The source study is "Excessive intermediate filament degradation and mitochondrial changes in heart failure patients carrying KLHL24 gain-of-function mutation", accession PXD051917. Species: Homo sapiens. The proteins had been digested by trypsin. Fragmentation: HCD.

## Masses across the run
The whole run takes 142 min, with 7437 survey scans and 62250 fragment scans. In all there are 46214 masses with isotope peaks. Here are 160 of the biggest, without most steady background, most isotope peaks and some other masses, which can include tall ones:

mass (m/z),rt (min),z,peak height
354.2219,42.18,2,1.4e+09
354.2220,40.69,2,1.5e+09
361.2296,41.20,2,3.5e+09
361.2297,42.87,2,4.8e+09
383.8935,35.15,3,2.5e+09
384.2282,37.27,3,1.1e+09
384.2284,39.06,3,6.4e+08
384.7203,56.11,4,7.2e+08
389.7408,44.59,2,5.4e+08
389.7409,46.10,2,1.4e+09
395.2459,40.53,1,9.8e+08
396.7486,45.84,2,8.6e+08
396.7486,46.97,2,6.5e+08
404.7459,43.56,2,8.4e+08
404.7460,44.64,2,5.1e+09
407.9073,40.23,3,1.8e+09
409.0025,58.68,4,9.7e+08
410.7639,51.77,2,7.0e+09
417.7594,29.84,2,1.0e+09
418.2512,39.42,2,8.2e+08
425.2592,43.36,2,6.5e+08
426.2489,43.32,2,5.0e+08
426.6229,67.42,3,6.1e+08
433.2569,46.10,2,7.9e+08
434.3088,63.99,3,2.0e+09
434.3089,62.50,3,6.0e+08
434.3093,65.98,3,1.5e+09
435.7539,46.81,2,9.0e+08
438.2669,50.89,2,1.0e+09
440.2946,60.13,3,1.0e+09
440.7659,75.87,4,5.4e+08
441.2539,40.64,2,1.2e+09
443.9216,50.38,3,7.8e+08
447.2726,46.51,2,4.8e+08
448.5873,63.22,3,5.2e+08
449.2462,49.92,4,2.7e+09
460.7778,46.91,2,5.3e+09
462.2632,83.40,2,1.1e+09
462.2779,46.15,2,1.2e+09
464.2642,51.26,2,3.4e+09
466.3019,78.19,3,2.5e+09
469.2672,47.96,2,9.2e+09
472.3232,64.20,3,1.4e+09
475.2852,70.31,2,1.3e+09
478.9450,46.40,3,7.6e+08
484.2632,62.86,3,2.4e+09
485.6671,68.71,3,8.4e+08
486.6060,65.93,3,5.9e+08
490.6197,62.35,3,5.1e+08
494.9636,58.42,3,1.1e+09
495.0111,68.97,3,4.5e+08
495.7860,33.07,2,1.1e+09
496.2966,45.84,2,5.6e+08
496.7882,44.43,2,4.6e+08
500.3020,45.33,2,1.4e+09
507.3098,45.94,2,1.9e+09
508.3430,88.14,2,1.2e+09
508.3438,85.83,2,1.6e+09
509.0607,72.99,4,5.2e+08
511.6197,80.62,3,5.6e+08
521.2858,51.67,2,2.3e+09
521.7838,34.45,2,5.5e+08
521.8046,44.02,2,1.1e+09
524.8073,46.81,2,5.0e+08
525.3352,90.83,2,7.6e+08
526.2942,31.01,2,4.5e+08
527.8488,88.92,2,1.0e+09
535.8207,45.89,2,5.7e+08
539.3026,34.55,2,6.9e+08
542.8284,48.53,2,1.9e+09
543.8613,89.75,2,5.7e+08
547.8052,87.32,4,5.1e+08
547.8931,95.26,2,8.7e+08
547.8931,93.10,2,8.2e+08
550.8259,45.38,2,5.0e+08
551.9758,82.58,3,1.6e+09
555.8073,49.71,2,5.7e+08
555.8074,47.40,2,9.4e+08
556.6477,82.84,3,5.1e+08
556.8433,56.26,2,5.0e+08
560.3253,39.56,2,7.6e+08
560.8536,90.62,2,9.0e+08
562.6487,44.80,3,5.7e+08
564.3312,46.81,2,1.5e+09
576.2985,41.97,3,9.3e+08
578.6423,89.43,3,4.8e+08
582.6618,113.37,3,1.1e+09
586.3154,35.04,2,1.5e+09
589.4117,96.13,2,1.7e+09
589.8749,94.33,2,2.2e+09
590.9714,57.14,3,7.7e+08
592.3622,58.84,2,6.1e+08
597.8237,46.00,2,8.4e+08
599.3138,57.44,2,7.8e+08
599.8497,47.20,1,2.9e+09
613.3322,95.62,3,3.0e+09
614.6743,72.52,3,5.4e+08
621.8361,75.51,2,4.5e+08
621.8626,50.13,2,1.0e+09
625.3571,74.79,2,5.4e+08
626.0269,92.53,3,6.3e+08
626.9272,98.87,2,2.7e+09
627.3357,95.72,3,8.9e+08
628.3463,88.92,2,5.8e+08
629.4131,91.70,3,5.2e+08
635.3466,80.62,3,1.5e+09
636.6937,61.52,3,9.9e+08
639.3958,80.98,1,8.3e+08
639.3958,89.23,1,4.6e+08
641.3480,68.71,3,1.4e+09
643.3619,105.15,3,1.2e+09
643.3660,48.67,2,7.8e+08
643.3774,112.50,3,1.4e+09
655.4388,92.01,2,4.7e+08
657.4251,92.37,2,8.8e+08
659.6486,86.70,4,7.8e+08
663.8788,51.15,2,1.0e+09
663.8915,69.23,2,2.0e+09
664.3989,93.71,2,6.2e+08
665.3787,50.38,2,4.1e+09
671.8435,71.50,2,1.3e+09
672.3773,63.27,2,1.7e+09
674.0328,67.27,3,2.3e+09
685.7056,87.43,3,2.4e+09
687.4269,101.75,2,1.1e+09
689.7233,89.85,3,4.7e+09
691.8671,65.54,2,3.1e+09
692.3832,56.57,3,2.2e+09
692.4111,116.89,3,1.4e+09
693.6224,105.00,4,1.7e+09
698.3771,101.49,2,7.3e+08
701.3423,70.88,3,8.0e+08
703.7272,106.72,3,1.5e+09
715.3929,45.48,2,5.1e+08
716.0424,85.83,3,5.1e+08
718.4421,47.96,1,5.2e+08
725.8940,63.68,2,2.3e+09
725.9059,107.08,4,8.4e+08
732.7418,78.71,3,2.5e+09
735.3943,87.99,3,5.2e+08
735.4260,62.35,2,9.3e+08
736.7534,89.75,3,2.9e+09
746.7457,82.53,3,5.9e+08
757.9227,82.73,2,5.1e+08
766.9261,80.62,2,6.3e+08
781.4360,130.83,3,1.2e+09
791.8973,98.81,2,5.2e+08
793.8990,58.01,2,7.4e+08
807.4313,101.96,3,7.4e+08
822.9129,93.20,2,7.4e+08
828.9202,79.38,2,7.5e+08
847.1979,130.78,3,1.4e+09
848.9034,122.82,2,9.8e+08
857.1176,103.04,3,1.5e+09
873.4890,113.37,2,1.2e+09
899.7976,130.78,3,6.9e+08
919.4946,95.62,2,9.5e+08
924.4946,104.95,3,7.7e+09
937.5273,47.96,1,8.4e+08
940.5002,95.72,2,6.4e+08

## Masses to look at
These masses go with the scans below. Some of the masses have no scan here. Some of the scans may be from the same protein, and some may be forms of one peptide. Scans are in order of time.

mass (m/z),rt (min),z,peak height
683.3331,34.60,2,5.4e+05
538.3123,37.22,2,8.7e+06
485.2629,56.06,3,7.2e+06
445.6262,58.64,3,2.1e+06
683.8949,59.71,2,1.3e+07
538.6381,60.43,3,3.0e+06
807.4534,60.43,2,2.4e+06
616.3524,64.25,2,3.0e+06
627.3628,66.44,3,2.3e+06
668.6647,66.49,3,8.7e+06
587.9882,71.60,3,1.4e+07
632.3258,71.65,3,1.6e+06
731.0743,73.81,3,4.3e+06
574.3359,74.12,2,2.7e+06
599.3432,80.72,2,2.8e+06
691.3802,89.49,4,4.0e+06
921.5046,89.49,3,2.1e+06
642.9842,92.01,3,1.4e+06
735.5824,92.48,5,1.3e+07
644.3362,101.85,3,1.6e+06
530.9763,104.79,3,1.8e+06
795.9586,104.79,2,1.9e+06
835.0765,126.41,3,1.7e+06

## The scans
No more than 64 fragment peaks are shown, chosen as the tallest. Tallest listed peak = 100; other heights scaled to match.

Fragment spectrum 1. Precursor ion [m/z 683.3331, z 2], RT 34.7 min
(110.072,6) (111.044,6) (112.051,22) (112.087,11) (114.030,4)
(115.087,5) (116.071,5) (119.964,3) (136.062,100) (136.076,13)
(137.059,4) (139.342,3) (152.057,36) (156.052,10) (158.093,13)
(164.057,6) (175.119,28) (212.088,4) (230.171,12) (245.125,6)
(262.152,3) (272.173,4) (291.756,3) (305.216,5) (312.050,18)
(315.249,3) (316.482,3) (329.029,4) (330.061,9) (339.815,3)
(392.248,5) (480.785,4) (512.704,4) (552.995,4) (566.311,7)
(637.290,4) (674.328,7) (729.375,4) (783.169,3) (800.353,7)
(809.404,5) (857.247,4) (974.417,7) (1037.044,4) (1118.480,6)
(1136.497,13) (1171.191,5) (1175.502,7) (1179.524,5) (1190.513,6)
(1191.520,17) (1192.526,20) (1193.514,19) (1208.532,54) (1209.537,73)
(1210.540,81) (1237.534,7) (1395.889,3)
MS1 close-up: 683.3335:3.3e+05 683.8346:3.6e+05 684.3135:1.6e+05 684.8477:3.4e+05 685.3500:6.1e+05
Leading candidate: [TMTpro]-SSSYSGSGSSR (confidence 0.90)
What each peak is:
112.087 → R-NH3 immonium
136.076 → Y immonium
158.093 → y1-NH3
175.119 → y1
245.125 → y2-NH3
262.152 → y2
305.216 → tag ion
392.248 → b1
566.311 → b3
637.290 → y7
674.328 → p-H2O(2+)
729.375 → b4
800.353 → y8
974.417 → y10

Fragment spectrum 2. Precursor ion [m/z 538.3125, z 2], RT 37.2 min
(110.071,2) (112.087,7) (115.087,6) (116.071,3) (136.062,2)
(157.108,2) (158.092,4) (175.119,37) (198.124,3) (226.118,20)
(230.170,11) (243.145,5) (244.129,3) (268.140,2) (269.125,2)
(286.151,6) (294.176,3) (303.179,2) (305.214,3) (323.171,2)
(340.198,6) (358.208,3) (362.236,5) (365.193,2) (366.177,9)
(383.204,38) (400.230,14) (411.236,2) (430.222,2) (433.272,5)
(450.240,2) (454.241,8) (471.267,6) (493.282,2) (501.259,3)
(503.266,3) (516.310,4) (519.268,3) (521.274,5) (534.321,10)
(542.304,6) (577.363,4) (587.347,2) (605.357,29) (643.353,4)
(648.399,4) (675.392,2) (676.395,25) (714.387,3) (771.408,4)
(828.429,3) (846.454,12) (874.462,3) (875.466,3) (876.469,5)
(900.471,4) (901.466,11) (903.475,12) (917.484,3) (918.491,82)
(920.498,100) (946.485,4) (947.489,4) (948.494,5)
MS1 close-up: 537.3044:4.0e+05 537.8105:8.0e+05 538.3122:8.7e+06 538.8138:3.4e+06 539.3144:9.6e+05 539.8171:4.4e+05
Leading candidate: [TMTpro]-GATAAPQR (confidence 0.99)
What each peak is:
112.087 → R-NH3 immonium
157.108 → y1-H2O
158.092 → y1-NH3
175.119 → y1
226.118 → int ATA-H2O
244.129 → int ATA
286.151 → y2-NH3
303.179 → y2
305.214 → tag ion
362.236 → b1
383.204 → y3-NH3
400.230 → y3
433.272 → b2
454.241 → y4-NH3
471.267 → y4
516.310 → b3-H2O
534.321 → b3
542.304 → y5
577.363 → a4
587.347 → b4-H2O
605.357 → b4
643.353 → y6
648.399 → a5
676.395 → b5
714.387 → y7

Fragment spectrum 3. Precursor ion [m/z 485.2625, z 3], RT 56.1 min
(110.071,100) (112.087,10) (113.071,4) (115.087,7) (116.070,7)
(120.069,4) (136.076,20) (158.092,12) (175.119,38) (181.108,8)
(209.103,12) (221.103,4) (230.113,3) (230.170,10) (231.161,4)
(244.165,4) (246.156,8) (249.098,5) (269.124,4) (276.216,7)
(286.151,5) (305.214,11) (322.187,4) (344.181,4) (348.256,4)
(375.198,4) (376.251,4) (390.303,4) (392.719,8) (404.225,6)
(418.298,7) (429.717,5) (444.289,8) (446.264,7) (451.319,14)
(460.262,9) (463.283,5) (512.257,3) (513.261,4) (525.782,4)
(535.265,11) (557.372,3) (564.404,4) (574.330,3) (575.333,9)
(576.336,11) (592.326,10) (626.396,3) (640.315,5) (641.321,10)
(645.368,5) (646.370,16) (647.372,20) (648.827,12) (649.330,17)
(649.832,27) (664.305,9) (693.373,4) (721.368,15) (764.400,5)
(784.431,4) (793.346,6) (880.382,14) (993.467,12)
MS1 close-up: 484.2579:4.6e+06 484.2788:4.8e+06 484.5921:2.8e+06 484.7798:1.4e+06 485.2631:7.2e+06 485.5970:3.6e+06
Leading candidate: [TMTpro]-RLSEEMTQR (confidence 0.99)
What each peak is:
112.087 → R-NH3 immonium
158.092 → y1-NH3
175.119 → y1
231.161 → b1(2+)
286.151 → y2-NH3
305.214 → tag ion
404.225 → y3
460.262 → b5(2+)
525.782 → b6(2+)
535.265 → y4
557.372 → b2-NH3
664.305 → y5
793.346 → y6
880.382 → y7
993.467 → y8

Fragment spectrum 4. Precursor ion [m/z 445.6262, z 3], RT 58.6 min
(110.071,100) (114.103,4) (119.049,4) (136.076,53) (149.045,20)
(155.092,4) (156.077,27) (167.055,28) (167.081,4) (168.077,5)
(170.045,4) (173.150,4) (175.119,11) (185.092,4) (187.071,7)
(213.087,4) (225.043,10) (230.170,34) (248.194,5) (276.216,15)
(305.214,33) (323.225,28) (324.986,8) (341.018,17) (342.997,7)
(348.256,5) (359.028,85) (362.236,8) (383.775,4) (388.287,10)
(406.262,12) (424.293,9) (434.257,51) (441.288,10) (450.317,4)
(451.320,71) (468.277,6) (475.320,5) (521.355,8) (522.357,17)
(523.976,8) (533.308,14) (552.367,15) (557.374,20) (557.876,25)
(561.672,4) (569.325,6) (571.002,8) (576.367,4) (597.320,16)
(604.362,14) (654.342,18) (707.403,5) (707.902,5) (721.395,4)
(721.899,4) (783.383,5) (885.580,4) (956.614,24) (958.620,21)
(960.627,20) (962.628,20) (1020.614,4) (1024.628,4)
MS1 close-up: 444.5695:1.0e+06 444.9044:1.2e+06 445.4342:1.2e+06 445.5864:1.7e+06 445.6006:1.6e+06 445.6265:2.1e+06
Leading candidate: no confident match

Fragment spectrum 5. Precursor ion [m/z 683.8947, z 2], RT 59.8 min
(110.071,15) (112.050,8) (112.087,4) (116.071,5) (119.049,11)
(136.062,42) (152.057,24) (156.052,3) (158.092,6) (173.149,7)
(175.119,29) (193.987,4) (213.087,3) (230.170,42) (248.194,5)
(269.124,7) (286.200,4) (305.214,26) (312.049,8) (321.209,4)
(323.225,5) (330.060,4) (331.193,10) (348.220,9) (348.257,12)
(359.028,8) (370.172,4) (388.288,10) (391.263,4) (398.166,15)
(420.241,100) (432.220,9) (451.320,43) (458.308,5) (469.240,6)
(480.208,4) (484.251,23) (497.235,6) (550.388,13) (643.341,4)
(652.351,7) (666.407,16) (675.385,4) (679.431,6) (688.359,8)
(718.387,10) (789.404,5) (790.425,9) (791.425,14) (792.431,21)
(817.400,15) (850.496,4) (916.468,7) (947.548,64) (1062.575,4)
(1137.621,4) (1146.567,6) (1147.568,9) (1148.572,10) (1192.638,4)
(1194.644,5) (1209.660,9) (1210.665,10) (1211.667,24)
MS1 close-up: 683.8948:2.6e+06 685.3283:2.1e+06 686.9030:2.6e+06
Leading candidate: [TMTpro]-DPGNEVK[TMTpro] (confidence 0.99)
What each peak is:
269.124 → int PGN
305.214 → tag ion
398.166 → int PGNE
420.241 → b1
451.320 → y1
497.235 → int PGNEV
550.388 → y2
675.385 → p-NH3(2+)
679.431 → y3
688.359 → b4
789.404 → a5
817.400 → b5
850.496 → y5
916.468 → b6
947.548 → y6

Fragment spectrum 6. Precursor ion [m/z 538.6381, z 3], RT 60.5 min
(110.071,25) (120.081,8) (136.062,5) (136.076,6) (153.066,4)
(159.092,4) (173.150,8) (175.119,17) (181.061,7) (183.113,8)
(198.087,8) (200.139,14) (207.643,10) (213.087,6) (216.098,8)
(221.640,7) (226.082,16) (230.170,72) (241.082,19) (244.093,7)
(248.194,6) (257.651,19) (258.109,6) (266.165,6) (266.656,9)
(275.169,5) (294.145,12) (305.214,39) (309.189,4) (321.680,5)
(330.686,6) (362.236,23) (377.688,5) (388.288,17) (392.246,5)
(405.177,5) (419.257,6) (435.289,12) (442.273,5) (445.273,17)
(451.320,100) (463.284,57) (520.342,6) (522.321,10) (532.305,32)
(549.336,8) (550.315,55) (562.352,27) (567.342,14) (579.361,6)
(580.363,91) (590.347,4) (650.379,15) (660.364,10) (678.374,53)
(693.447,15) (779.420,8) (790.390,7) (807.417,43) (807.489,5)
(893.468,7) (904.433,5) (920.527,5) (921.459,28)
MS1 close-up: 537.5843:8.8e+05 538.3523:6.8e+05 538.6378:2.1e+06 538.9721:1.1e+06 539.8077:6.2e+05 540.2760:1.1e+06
Leading candidate: [TMTpro]-GTSQENIEK[TMTpro] (confidence 0.99)
What each peak is:
198.087 → int SQ-H2O
216.098 → int SQ
226.082 → int EN-H2O
244.093 → int EN
258.109 → int QE
305.214 → tag ion
362.236 → b1
435.289 → a2
445.273 → b2-H2O
451.320 → y1
463.284 → b2
522.321 → a3
532.305 → b3-H2O
550.315 → b3
562.352 → y2-H2O
580.363 → y2
650.379 → a4
660.364 → b4-H2O
678.374 → b4
693.447 → y3
779.420 → a5
790.390 → b5-NH3
807.417 → b5
807.489 → y4
893.468 → a6
904.433 → b6-NH3
921.459 → b6

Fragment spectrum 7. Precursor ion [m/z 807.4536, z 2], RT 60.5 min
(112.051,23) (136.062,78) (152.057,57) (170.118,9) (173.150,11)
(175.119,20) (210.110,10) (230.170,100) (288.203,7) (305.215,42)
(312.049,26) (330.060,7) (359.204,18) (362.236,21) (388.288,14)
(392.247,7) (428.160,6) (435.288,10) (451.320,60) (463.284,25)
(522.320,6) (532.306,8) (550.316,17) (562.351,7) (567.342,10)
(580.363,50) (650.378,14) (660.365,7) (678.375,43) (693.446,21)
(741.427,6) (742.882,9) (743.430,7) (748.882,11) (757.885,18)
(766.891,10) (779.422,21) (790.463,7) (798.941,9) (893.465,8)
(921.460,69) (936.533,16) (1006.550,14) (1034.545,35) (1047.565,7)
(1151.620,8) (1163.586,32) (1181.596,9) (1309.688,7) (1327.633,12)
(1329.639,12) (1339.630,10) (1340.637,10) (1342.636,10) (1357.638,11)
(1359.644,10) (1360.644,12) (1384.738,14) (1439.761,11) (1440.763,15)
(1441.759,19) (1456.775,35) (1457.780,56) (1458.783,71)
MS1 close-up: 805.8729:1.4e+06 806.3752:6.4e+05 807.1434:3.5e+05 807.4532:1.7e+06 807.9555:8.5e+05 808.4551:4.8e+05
Same neutral mass as scan 6, at another charge and at about the same time. Recurring here: that scan's b1, b2, b3, b4, b6, y1, y2 and y3.
Leading candidate: [TMTpro]-GTSQENIEK[TMTpro] (confidence 0.99)
What each peak is:
305.215 → tag ion
362.236 → b1
435.288 → a2
451.320 → y1
463.284 → b2
522.320 → a3
532.306 → b3-H2O
550.316 → b3
562.351 → y2-H2O
580.363 → y2
650.378 → a4
660.365 → b4-H2O
678.375 → b4
693.446 → y3
790.463 → y4-NH3
798.941 → p-NH3(2+)
893.465 → a6
921.460 → b6
936.533 → y5
1006.550 → a7
1034.545 → b7
1047.565 → y6-NH3
1151.620 → y7
1163.586 → b8

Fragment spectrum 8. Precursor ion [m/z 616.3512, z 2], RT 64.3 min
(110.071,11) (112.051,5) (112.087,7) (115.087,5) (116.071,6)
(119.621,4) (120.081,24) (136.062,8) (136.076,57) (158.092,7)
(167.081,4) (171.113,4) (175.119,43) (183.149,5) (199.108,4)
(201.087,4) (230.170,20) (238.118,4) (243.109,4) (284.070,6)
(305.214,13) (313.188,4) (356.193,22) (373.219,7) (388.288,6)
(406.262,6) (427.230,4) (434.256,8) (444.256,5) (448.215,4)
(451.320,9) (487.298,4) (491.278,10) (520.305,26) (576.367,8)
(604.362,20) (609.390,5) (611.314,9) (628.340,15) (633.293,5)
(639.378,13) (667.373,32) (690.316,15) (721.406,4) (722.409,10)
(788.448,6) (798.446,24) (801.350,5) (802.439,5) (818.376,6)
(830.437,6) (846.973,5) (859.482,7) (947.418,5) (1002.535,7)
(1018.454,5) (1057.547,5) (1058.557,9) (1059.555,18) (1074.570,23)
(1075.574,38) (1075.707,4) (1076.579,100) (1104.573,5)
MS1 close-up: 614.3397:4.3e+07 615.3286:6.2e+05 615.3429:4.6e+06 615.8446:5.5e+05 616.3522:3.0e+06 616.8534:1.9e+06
Leading candidate: [TMTpro]-EGLPSAPTR (confidence 0.99)
What each peak is:
112.087 → R-NH3 immonium
158.092 → y1-NH3
175.119 → y1
305.214 → tag ion
356.193 → y3-NH3
373.219 → y3
406.262 → a1
427.230 → y4-NH3
434.256 → b1
444.256 → y4
491.278 → b2
576.367 → a3
604.362 → b3
611.314 → y6-NH3
628.340 → y6
788.448 → b5
798.446 → y8
859.482 → b6
Likely also present: [TMTpro]-TNFYAEQGGQASDR/3 at m/z 616.63, with y4 448.215, b2 520.305, y6 633.293, b3 667.373, y7 690.316, y8 818.376, b4 830.437, y9 947.418, y10 1018.454

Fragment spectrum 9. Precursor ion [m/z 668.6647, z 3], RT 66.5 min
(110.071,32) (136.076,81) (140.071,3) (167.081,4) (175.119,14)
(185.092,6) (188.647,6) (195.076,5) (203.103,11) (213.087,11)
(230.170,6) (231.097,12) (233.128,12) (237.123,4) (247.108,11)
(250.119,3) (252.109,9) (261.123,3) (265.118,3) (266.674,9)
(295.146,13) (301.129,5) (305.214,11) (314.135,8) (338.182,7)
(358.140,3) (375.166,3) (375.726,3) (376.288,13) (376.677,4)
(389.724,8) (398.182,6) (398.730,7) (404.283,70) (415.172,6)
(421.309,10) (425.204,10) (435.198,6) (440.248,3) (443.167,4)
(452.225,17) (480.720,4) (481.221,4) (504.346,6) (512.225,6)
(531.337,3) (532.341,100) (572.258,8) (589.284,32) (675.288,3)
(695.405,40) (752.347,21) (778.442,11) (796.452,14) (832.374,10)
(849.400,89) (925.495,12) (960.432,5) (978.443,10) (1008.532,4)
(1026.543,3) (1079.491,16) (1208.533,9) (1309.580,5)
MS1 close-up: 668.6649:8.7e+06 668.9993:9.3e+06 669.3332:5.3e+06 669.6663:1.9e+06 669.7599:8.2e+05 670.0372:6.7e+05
Leading candidate: [TMTpro]-VQYTETEPYHNYR (confidence 0.99)
What each peak is:
110.071 → H immonium
136.076 → Y immonium
175.119 → y1
203.103 → int TE-CO
213.087 → int TE-H2O
231.097 → int TE
233.128 → int PY-CO
237.123 → int YT-CO
247.108 → int YT-H2O
252.109 → int HN
261.123 → int PY
265.118 → int YT
295.146 → y4(2+)
301.129 → int YH
305.214 → tag ion
338.182 → y2
376.288 → a1
376.677 → y5(2+)
398.182 → int PYH
404.283 → b1
415.172 → int YHN
425.204 → y6(2+)
435.198 → y3-NH3
452.225 → y3
480.720 → y7-H2O(2+)
481.221 → y7-H2O(2+)+i
504.346 → a2
512.225 → int PYHN
532.341 → b2
572.258 → y4-NH3
589.284 → y4
675.288 → int PYHNY
695.405 → b3
752.347 → y5
778.442 → b4-H2O
796.452 → b4
832.374 → y6-NH3
849.400 → y6
925.495 → b5
960.432 → y7-H2O
978.443 → y7
1008.532 → b6-H2O
1026.543 → b6
1079.491 → y8
1208.533 → y9
1309.580 → y10

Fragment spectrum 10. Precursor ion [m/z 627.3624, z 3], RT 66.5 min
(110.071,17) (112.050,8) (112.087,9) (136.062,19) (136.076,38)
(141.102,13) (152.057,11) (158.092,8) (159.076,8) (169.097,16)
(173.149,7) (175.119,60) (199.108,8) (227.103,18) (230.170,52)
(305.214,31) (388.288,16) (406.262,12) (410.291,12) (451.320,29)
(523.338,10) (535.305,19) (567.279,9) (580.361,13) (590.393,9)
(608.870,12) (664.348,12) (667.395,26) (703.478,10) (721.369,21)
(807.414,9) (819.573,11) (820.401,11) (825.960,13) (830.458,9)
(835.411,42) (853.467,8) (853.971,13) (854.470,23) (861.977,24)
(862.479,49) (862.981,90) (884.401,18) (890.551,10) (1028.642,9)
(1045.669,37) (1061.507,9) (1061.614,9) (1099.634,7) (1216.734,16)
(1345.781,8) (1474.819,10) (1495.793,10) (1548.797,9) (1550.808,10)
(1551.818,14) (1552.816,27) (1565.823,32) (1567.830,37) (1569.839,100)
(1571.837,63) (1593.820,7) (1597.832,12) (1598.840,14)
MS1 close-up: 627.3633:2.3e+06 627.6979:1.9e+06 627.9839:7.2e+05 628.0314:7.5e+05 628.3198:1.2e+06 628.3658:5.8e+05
Leading candidate: [TMTpro]-TEEGNPEVLK[TMTpro]R (confidence 0.99)
What each peak is:
112.087 → R-NH3 immonium
158.092 → y1-NH3
175.119 → y1
305.214 → tag ion
406.262 → b1
410.291 → y4(2+)
523.338 → y6(2+)
535.305 → b2
580.361 → y7(2+)
590.393 → y2-NH3
608.870 → y8(2+)
664.348 → b3
703.478 → y3-NH3
721.369 → b4
807.414 → a5
819.573 → y4
835.411 → b5
1028.642 → y6-NH3
1045.669 → y6
1061.507 → b7
1216.734 → y8
1345.781 → y9
1474.819 → y10

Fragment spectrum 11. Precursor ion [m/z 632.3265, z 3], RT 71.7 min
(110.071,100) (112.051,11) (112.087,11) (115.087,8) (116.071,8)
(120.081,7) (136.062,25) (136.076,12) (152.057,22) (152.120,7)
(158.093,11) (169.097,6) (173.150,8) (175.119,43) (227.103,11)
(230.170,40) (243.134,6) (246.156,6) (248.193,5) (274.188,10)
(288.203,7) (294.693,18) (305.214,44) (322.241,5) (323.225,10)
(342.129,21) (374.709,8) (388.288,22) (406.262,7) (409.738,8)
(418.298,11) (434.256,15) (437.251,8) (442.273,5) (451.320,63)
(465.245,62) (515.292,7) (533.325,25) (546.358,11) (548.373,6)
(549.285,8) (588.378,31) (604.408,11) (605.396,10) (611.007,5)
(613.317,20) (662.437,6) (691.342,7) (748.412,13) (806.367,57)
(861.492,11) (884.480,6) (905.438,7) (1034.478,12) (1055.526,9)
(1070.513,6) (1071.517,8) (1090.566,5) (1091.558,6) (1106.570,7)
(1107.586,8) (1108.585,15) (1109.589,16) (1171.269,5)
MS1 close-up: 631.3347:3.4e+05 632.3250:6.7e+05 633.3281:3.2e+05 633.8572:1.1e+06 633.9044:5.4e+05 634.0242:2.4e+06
Leading candidate: [TMTpro]-C[Carbamidomethyl]PEDVELC[Carbamidomethyl]HK[TMTpro] (confidence 0.99)
What each peak is:
110.071 → H immonium
294.693 → y2(2+)
305.214 → tag ion
342.129 → int PED
374.709 → y3(2+)
437.251 → a1
451.320 → y1
465.245 → b1
588.378 → y2
691.342 → b3
748.412 → y3
806.367 → b4
861.492 → y4
905.438 → b5
1034.478 → b6

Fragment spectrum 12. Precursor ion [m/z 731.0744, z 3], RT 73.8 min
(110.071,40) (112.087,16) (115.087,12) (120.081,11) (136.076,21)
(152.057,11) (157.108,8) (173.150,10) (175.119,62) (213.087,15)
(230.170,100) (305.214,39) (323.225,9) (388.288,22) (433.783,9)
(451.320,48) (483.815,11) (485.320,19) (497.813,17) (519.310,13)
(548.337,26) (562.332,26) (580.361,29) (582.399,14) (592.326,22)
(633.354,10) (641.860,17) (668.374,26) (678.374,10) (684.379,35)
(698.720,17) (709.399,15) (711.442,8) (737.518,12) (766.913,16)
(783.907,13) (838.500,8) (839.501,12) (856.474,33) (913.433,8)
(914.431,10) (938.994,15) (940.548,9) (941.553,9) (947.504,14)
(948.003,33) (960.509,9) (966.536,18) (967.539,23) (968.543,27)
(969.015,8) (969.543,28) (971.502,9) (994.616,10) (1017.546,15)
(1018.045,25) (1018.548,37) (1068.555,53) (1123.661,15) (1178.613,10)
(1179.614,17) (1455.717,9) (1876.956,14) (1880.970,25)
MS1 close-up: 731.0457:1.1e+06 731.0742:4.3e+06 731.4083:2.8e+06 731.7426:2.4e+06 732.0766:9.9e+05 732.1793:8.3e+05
Leading candidate: [TMTpro]-K[TMTpro]EQEPDFEEK[TMTpro] (confidence 0.99)
What each peak is:
120.081 → F immonium
305.214 → tag ion
433.783 → b2(2+)
451.320 → y1
497.813 → b3(2+)
562.332 → b4(2+)
580.361 → y2
668.374 → b6(2+)
709.399 → y3
737.518 → b1
856.474 → y4
971.502 → y5
994.616 → b3
1068.555 → y6
1123.661 → b4

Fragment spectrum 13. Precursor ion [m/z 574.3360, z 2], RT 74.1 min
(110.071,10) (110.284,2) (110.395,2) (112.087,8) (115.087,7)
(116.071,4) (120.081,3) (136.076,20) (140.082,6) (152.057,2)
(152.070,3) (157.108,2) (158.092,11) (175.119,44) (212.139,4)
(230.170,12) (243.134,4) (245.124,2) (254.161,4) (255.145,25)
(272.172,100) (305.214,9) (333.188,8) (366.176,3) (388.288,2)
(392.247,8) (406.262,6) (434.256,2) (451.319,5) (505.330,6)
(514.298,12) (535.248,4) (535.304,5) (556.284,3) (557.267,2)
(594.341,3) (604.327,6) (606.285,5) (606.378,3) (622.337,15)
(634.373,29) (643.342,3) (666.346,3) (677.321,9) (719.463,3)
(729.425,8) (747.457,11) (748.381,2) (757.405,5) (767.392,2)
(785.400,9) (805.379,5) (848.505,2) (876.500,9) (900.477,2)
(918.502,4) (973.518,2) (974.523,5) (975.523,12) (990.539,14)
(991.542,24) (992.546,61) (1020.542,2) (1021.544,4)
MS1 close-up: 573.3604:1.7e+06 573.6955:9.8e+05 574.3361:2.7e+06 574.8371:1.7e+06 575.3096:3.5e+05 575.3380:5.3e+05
Leading candidate: [TMTpro]-SLEIEPR (confidence 0.60) / [TMTpro]-SLELEPR (confidence 0.35)
Leucine and isoleucine cannot be told apart here.
What each peak is (first sequence):
112.087 → R-NH3 immonium
157.108 → y1-H2O
158.092 → y1-NH3
175.119 → y1
243.134 → int LE
254.161 → y2-H2O
255.145 → y2-NH3
272.172 → y2
305.214 → tag ion
392.247 → b1
505.330 → b2
514.298 → y4
606.378 → a3
634.373 → b3
643.342 → y5
719.463 → a4
747.457 → b4
848.505 → a5
876.500 → b5

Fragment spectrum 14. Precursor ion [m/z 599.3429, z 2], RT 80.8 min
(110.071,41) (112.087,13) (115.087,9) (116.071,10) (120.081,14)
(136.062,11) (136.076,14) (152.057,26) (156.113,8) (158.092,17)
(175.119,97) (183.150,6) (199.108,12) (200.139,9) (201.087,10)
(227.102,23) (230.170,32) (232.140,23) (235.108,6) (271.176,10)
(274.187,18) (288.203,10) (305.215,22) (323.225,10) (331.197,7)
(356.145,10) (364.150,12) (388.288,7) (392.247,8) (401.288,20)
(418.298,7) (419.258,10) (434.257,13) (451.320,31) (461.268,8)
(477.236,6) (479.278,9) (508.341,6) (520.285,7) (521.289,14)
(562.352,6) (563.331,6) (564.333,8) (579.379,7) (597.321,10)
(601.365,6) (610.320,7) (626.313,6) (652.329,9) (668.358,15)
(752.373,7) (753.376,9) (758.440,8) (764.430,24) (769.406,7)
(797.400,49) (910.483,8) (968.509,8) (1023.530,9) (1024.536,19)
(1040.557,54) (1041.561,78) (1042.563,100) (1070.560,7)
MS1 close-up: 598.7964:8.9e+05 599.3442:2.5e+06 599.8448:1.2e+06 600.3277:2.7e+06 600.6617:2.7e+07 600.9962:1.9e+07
Leading candidate: [TMTpro]-EYAEIIR (confidence 0.99)
What each peak is:
112.087 → R-NH3 immonium
136.076 → Y immonium
158.092 → y1-NH3
175.119 → y1
271.176 → y2-NH3
288.203 → y2
305.215 → tag ion
364.150 → int YAE
401.288 → y3
434.257 → b1
477.236 → int YAEI
597.321 → b2
601.365 → y5
668.358 → b3
764.430 → y6
769.406 → a4
797.400 → b4
910.483 → b5

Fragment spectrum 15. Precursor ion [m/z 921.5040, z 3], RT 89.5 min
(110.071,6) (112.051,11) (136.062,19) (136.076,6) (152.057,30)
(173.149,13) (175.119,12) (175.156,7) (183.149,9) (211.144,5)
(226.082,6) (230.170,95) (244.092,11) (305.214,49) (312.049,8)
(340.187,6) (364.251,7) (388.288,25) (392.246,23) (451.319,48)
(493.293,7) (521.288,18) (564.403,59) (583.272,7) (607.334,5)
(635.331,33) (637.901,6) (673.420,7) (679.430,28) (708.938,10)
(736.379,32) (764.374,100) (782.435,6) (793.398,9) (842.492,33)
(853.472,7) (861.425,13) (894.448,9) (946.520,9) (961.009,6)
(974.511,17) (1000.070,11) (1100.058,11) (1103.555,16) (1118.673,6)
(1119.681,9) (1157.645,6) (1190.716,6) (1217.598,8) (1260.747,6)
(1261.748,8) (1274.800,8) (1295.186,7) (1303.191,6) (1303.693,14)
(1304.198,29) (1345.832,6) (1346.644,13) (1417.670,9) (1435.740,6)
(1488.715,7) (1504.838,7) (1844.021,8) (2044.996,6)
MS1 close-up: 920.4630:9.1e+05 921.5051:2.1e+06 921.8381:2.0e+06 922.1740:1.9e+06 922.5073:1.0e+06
Leading candidate: [TMTpro]-SENEPIENEAAK[TMTpro]YDLK[TMTpro] (confidence 0.99)
What each peak is:
136.076 → Y immonium
183.149 → int PI-CO
211.144 → int PI
226.082 → int EN-H2O
244.092 → int EN
305.214 → tag ion
340.187 → int EPI
364.251 → a1
392.246 → b1
451.319 → y1
493.293 → a2
521.288 → b2
564.403 → y2
583.272 → int PIENE
607.334 → a3
635.331 → b3
637.901 → y5(2+)
673.420 → y6(2+)
679.430 → y3
708.938 → y7(2+)
736.379 → a4
764.374 → b4
782.435 → int AK[TMTpro]YD
842.492 → y4
861.425 → b5
946.520 → a6
961.009 → b12(2+)
974.511 → b6
1000.070 → y12(2+)
1100.058 → b14(2+)
1103.555 → b7
1217.598 → b8
1274.800 → y5
1345.832 → y6
1346.644 → b9
1417.670 → b10
1488.715 → b11

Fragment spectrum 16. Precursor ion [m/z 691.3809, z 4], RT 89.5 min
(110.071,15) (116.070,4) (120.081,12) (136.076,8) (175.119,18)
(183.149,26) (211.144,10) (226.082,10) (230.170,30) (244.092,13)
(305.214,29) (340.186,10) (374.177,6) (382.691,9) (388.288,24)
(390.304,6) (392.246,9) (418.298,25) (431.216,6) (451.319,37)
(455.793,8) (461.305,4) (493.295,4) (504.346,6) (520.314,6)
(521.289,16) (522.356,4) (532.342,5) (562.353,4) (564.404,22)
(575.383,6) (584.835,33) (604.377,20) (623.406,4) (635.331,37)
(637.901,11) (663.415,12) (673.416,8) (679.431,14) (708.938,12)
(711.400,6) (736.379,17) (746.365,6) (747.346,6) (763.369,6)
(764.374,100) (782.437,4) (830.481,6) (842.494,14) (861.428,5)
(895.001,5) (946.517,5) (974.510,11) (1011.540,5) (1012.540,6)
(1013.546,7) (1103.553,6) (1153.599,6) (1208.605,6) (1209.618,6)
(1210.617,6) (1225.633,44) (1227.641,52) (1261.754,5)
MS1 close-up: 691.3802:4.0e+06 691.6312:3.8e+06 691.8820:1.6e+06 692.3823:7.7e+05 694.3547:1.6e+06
Same neutral mass as scan 15, in a different charge state and at about the same time. Shared peaks include that scan's b7, y1, y2, y3, y4, y5(2+), y6(2+) and y7(2+).
Leading candidate: [TMTpro]-SENEPIENEAAK[TMTpro]YDLK[TMTpro] (confidence 0.99)
What each peak is:
136.076 → Y immonium
305.214 → tag ion
340.186 → int EPI
392.246 → b1
451.319 → y1
493.295 → a2
521.289 → b2
564.404 → y2
575.383 → int AAK[TMTpro]
635.331 → b3
637.901 → y5(2+)
673.416 → y6(2+)
679.431 → y3
708.938 → y7(2+)
711.400 → int K[TMTpro]YD
736.379 → a4
746.365 → b4-H2O
747.346 → b4-NH3
764.374 → b4
782.437 → int AK[TMTpro]YD
830.481 → y9(2+)
842.494 → y4
861.428 → b5
895.001 → y10(2+)
946.517 → a6
974.510 → b6
1103.553 → b7

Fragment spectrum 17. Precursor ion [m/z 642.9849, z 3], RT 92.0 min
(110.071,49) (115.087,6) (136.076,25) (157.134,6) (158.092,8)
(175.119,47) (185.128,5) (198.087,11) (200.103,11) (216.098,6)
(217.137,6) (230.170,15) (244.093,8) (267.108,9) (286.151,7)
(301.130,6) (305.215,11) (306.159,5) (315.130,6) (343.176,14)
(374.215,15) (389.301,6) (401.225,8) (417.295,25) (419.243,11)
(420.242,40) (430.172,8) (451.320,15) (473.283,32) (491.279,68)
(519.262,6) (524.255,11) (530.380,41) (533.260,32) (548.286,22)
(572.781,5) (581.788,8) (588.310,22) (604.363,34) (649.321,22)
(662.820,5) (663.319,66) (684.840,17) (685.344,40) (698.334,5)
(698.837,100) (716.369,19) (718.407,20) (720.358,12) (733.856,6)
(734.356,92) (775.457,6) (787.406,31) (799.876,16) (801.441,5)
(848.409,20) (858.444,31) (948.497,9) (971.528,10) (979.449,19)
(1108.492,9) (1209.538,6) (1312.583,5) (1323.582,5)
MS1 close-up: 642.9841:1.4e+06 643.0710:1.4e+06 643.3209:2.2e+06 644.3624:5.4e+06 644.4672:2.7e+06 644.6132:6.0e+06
Leading candidate: [TMTpro]-N[Deamidated]AINTEMYHEIMR (confidence 0.99)
What each peak is:
110.071 → H immonium
136.076 → Y immonium
158.092 → y1-NH3
175.119 → y1
305.215 → tag ion
306.159 → y2
343.176 → y5(2+)
419.243 → y3
420.242 → b1
430.172 → int YHE
491.279 → b2
548.286 → y4
604.363 → b3
685.344 → y5
718.407 → b4
801.441 → b5-H2O
848.409 → y6
948.497 → b6
979.449 → y7
1108.492 → y8
1209.538 → y9
1323.582 → y10

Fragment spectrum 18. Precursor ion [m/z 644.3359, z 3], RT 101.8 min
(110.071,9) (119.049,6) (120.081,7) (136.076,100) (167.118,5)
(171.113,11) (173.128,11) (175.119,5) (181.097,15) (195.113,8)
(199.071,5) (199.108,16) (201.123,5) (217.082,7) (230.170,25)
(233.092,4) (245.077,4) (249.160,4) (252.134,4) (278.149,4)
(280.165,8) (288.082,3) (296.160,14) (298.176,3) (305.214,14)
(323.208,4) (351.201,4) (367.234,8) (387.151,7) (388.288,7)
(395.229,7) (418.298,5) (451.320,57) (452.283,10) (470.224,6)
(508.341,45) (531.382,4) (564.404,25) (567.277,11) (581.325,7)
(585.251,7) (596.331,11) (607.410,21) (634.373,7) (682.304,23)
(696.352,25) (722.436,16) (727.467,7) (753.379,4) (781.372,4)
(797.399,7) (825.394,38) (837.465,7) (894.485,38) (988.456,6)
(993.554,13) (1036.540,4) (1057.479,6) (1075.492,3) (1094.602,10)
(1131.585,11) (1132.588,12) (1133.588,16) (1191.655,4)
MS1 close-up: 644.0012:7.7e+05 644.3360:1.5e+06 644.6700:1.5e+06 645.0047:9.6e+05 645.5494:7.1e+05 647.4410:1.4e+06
Leading candidate: [TMTpro]-FEDEYSEYLK[TMTpro] (confidence 0.99)
What each peak is:
120.081 → F immonium
136.076 → Y immonium
305.214 → tag ion
451.320 → y1
452.283 → b1
564.404 → y2
581.325 → b2
696.352 → b3
727.467 → y3
797.399 → a4
825.394 → b4
988.456 → b5
1057.479 → b6-H2O
1075.492 → b6

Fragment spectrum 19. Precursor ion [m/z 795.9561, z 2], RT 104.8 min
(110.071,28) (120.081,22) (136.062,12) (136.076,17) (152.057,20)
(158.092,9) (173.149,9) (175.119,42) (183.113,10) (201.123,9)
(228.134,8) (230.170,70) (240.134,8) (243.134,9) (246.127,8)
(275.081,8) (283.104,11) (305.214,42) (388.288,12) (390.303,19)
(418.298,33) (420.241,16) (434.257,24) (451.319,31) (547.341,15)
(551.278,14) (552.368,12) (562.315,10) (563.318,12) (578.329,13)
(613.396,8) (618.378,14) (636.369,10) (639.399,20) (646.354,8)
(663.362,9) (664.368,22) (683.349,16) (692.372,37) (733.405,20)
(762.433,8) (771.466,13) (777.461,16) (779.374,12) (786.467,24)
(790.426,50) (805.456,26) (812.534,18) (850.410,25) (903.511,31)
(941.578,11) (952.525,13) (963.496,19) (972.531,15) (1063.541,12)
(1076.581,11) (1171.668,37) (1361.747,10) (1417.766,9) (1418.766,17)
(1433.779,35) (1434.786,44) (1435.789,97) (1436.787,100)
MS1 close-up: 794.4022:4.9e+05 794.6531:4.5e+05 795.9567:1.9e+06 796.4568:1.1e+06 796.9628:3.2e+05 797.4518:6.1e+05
Leading candidate: [TMTpro]-DTEEALLINLR (confidence 0.90)
What each peak is:
158.092 → y1-NH3
175.119 → y1
305.214 → tag ion
420.241 → b1
779.374 → b4
812.534 → y7
850.410 → b5
941.578 → y8
963.496 → b6
1076.581 → b7
1171.668 → y10

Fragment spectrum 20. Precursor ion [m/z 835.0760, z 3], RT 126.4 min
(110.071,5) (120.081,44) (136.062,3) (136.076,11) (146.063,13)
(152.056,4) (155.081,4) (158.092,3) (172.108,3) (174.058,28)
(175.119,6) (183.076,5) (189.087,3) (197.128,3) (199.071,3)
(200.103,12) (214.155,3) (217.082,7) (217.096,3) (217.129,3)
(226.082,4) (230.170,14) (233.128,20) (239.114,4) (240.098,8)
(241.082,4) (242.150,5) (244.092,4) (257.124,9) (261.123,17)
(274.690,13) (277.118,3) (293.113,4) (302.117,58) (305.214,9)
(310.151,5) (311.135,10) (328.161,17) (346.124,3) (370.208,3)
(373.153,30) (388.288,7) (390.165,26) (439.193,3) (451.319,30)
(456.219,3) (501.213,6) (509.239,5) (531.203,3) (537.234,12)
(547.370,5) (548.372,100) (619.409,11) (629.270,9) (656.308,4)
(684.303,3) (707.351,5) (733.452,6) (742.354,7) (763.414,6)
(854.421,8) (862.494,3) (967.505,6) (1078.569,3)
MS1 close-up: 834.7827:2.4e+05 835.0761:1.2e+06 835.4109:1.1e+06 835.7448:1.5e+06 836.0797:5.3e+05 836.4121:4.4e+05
Leading candidate: [Acetyl]-MQAQQLPYEFFSEENAPK[TMTpro] (confidence 0.99)
What each peak is:
120.081 → F immonium
136.076 → Y immonium
146.063 → a1
172.108 → int QA-CO
174.058 → b1
189.087 → int SE-CO
199.071 → int SE-H2O
200.103 → int QA
214.155 → int QL-CO
217.082 → int SE
226.082 → int EN-H2O
233.128 → int PY-CO
242.150 → int QL
244.092 → int EN
257.124 → int QQ
261.123 → int PY
274.690 → y2(2+)
277.118 → int EF
293.113 → int YE
302.117 → b2
305.214 → tag ion
328.161 → int QAQ
346.124 → int SEE
370.208 → int QQL
373.153 → b3
390.165 → int PYE
451.319 → y1
456.219 → int QAQQ
501.213 → b4
537.234 → int PYEF
548.372 → y2
619.409 → y3
629.270 → b5
684.303 → int PYEFF
733.452 → y4
742.354 → b6
862.494 → y5
1078.569 → y7

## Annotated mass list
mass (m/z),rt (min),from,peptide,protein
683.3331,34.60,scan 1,[TMTpro]-SSSYSGSGSSR,ZC3H18
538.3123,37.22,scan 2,[TMTpro]-GATAAPQR,WBP11
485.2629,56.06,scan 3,[TMTpro]-RLSEEMTQR,VPS36
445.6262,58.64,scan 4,unknown,-
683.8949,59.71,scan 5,[TMTpro]-DPGNEVK[TMTpro],ECI2
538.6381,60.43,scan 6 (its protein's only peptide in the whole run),[TMTpro]-GTSQENIEK[TMTpro],PHYH (rests on one peptide)
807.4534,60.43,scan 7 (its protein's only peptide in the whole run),[TMTpro]-GTSQENIEK[TMTpro],PHYH (rests on one peptide)
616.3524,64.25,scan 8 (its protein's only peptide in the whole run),[TMTpro]-EGLPSAPTR,IGDCC4 (rests on one peptide)
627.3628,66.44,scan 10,[TMTpro]-TEEGNPEVLK[TMTpro]R,SOS1
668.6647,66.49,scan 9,[TMTpro]-VQYTETEPYHNYR,ZC3H18
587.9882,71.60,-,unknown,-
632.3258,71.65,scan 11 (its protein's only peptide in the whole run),[TMTpro]-C[Carbamidomethyl]PEDVELC[Carbamidomethyl]HK[TMTpro],NARS2 (rests on one peptide)
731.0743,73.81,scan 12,[TMTpro]-K[TMTpro]EQEPDFEEK[TMTpro],ZC3H18
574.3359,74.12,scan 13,[TMTpro]-SLEIEPR (I or L uncertain),SOS1 (or a close relative)
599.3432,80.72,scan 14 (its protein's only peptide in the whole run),[TMTpro]-EYAEIIR,UBE2R2 (rests on one peptide)
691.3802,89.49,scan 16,[TMTpro]-SENEPIENEAAK[TMTpro]YDLK[TMTpro],SUCLG2
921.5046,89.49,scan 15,[TMTpro]-SENEPIENEAAK[TMTpro]YDLK[TMTpro],SUCLG2
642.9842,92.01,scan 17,[TMTpro]-N[Deamidated]AINTEMYHEIMR,ECI2
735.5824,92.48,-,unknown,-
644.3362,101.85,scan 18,[TMTpro]-FEDEYSEYLK[TMTpro],PPIL3
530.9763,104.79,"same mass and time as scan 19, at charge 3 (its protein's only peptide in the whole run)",[TMTpro]-DTEEALLINLR,RICTOR (rests on one peptide)
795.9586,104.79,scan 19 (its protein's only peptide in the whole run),[TMTpro]-DTEEALLINLR,RICTOR (rests on one peptide)
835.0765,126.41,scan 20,[Acetyl]-MQAQQLPYEFFSEENAPK[TMTpro],SOS1

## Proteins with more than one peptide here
- Scans 1, 9 and 12: 3 peptides of Zinc finger CCCH domain-containing protein 18 (ZC3H18, Q86VM9). These scans cover residues 319-328, 390-402 and 561-571 of its 953 residues.
- Scans 5 and 17: 2 peptides of Enoyl-CoA delta isomerase 2 (ECI2, O75521). These scans cover residues 56-62 and 162-174 of its 394 residues.
- Scans 10, 13 and 20: 3 peptides of Son of sevenless homolog 1 (SOS1, Q07889). These scans cover residues 1-18, 940-950 and 1013-1019 of its 1333 residues. 1 of the peptides could also come from a close relative.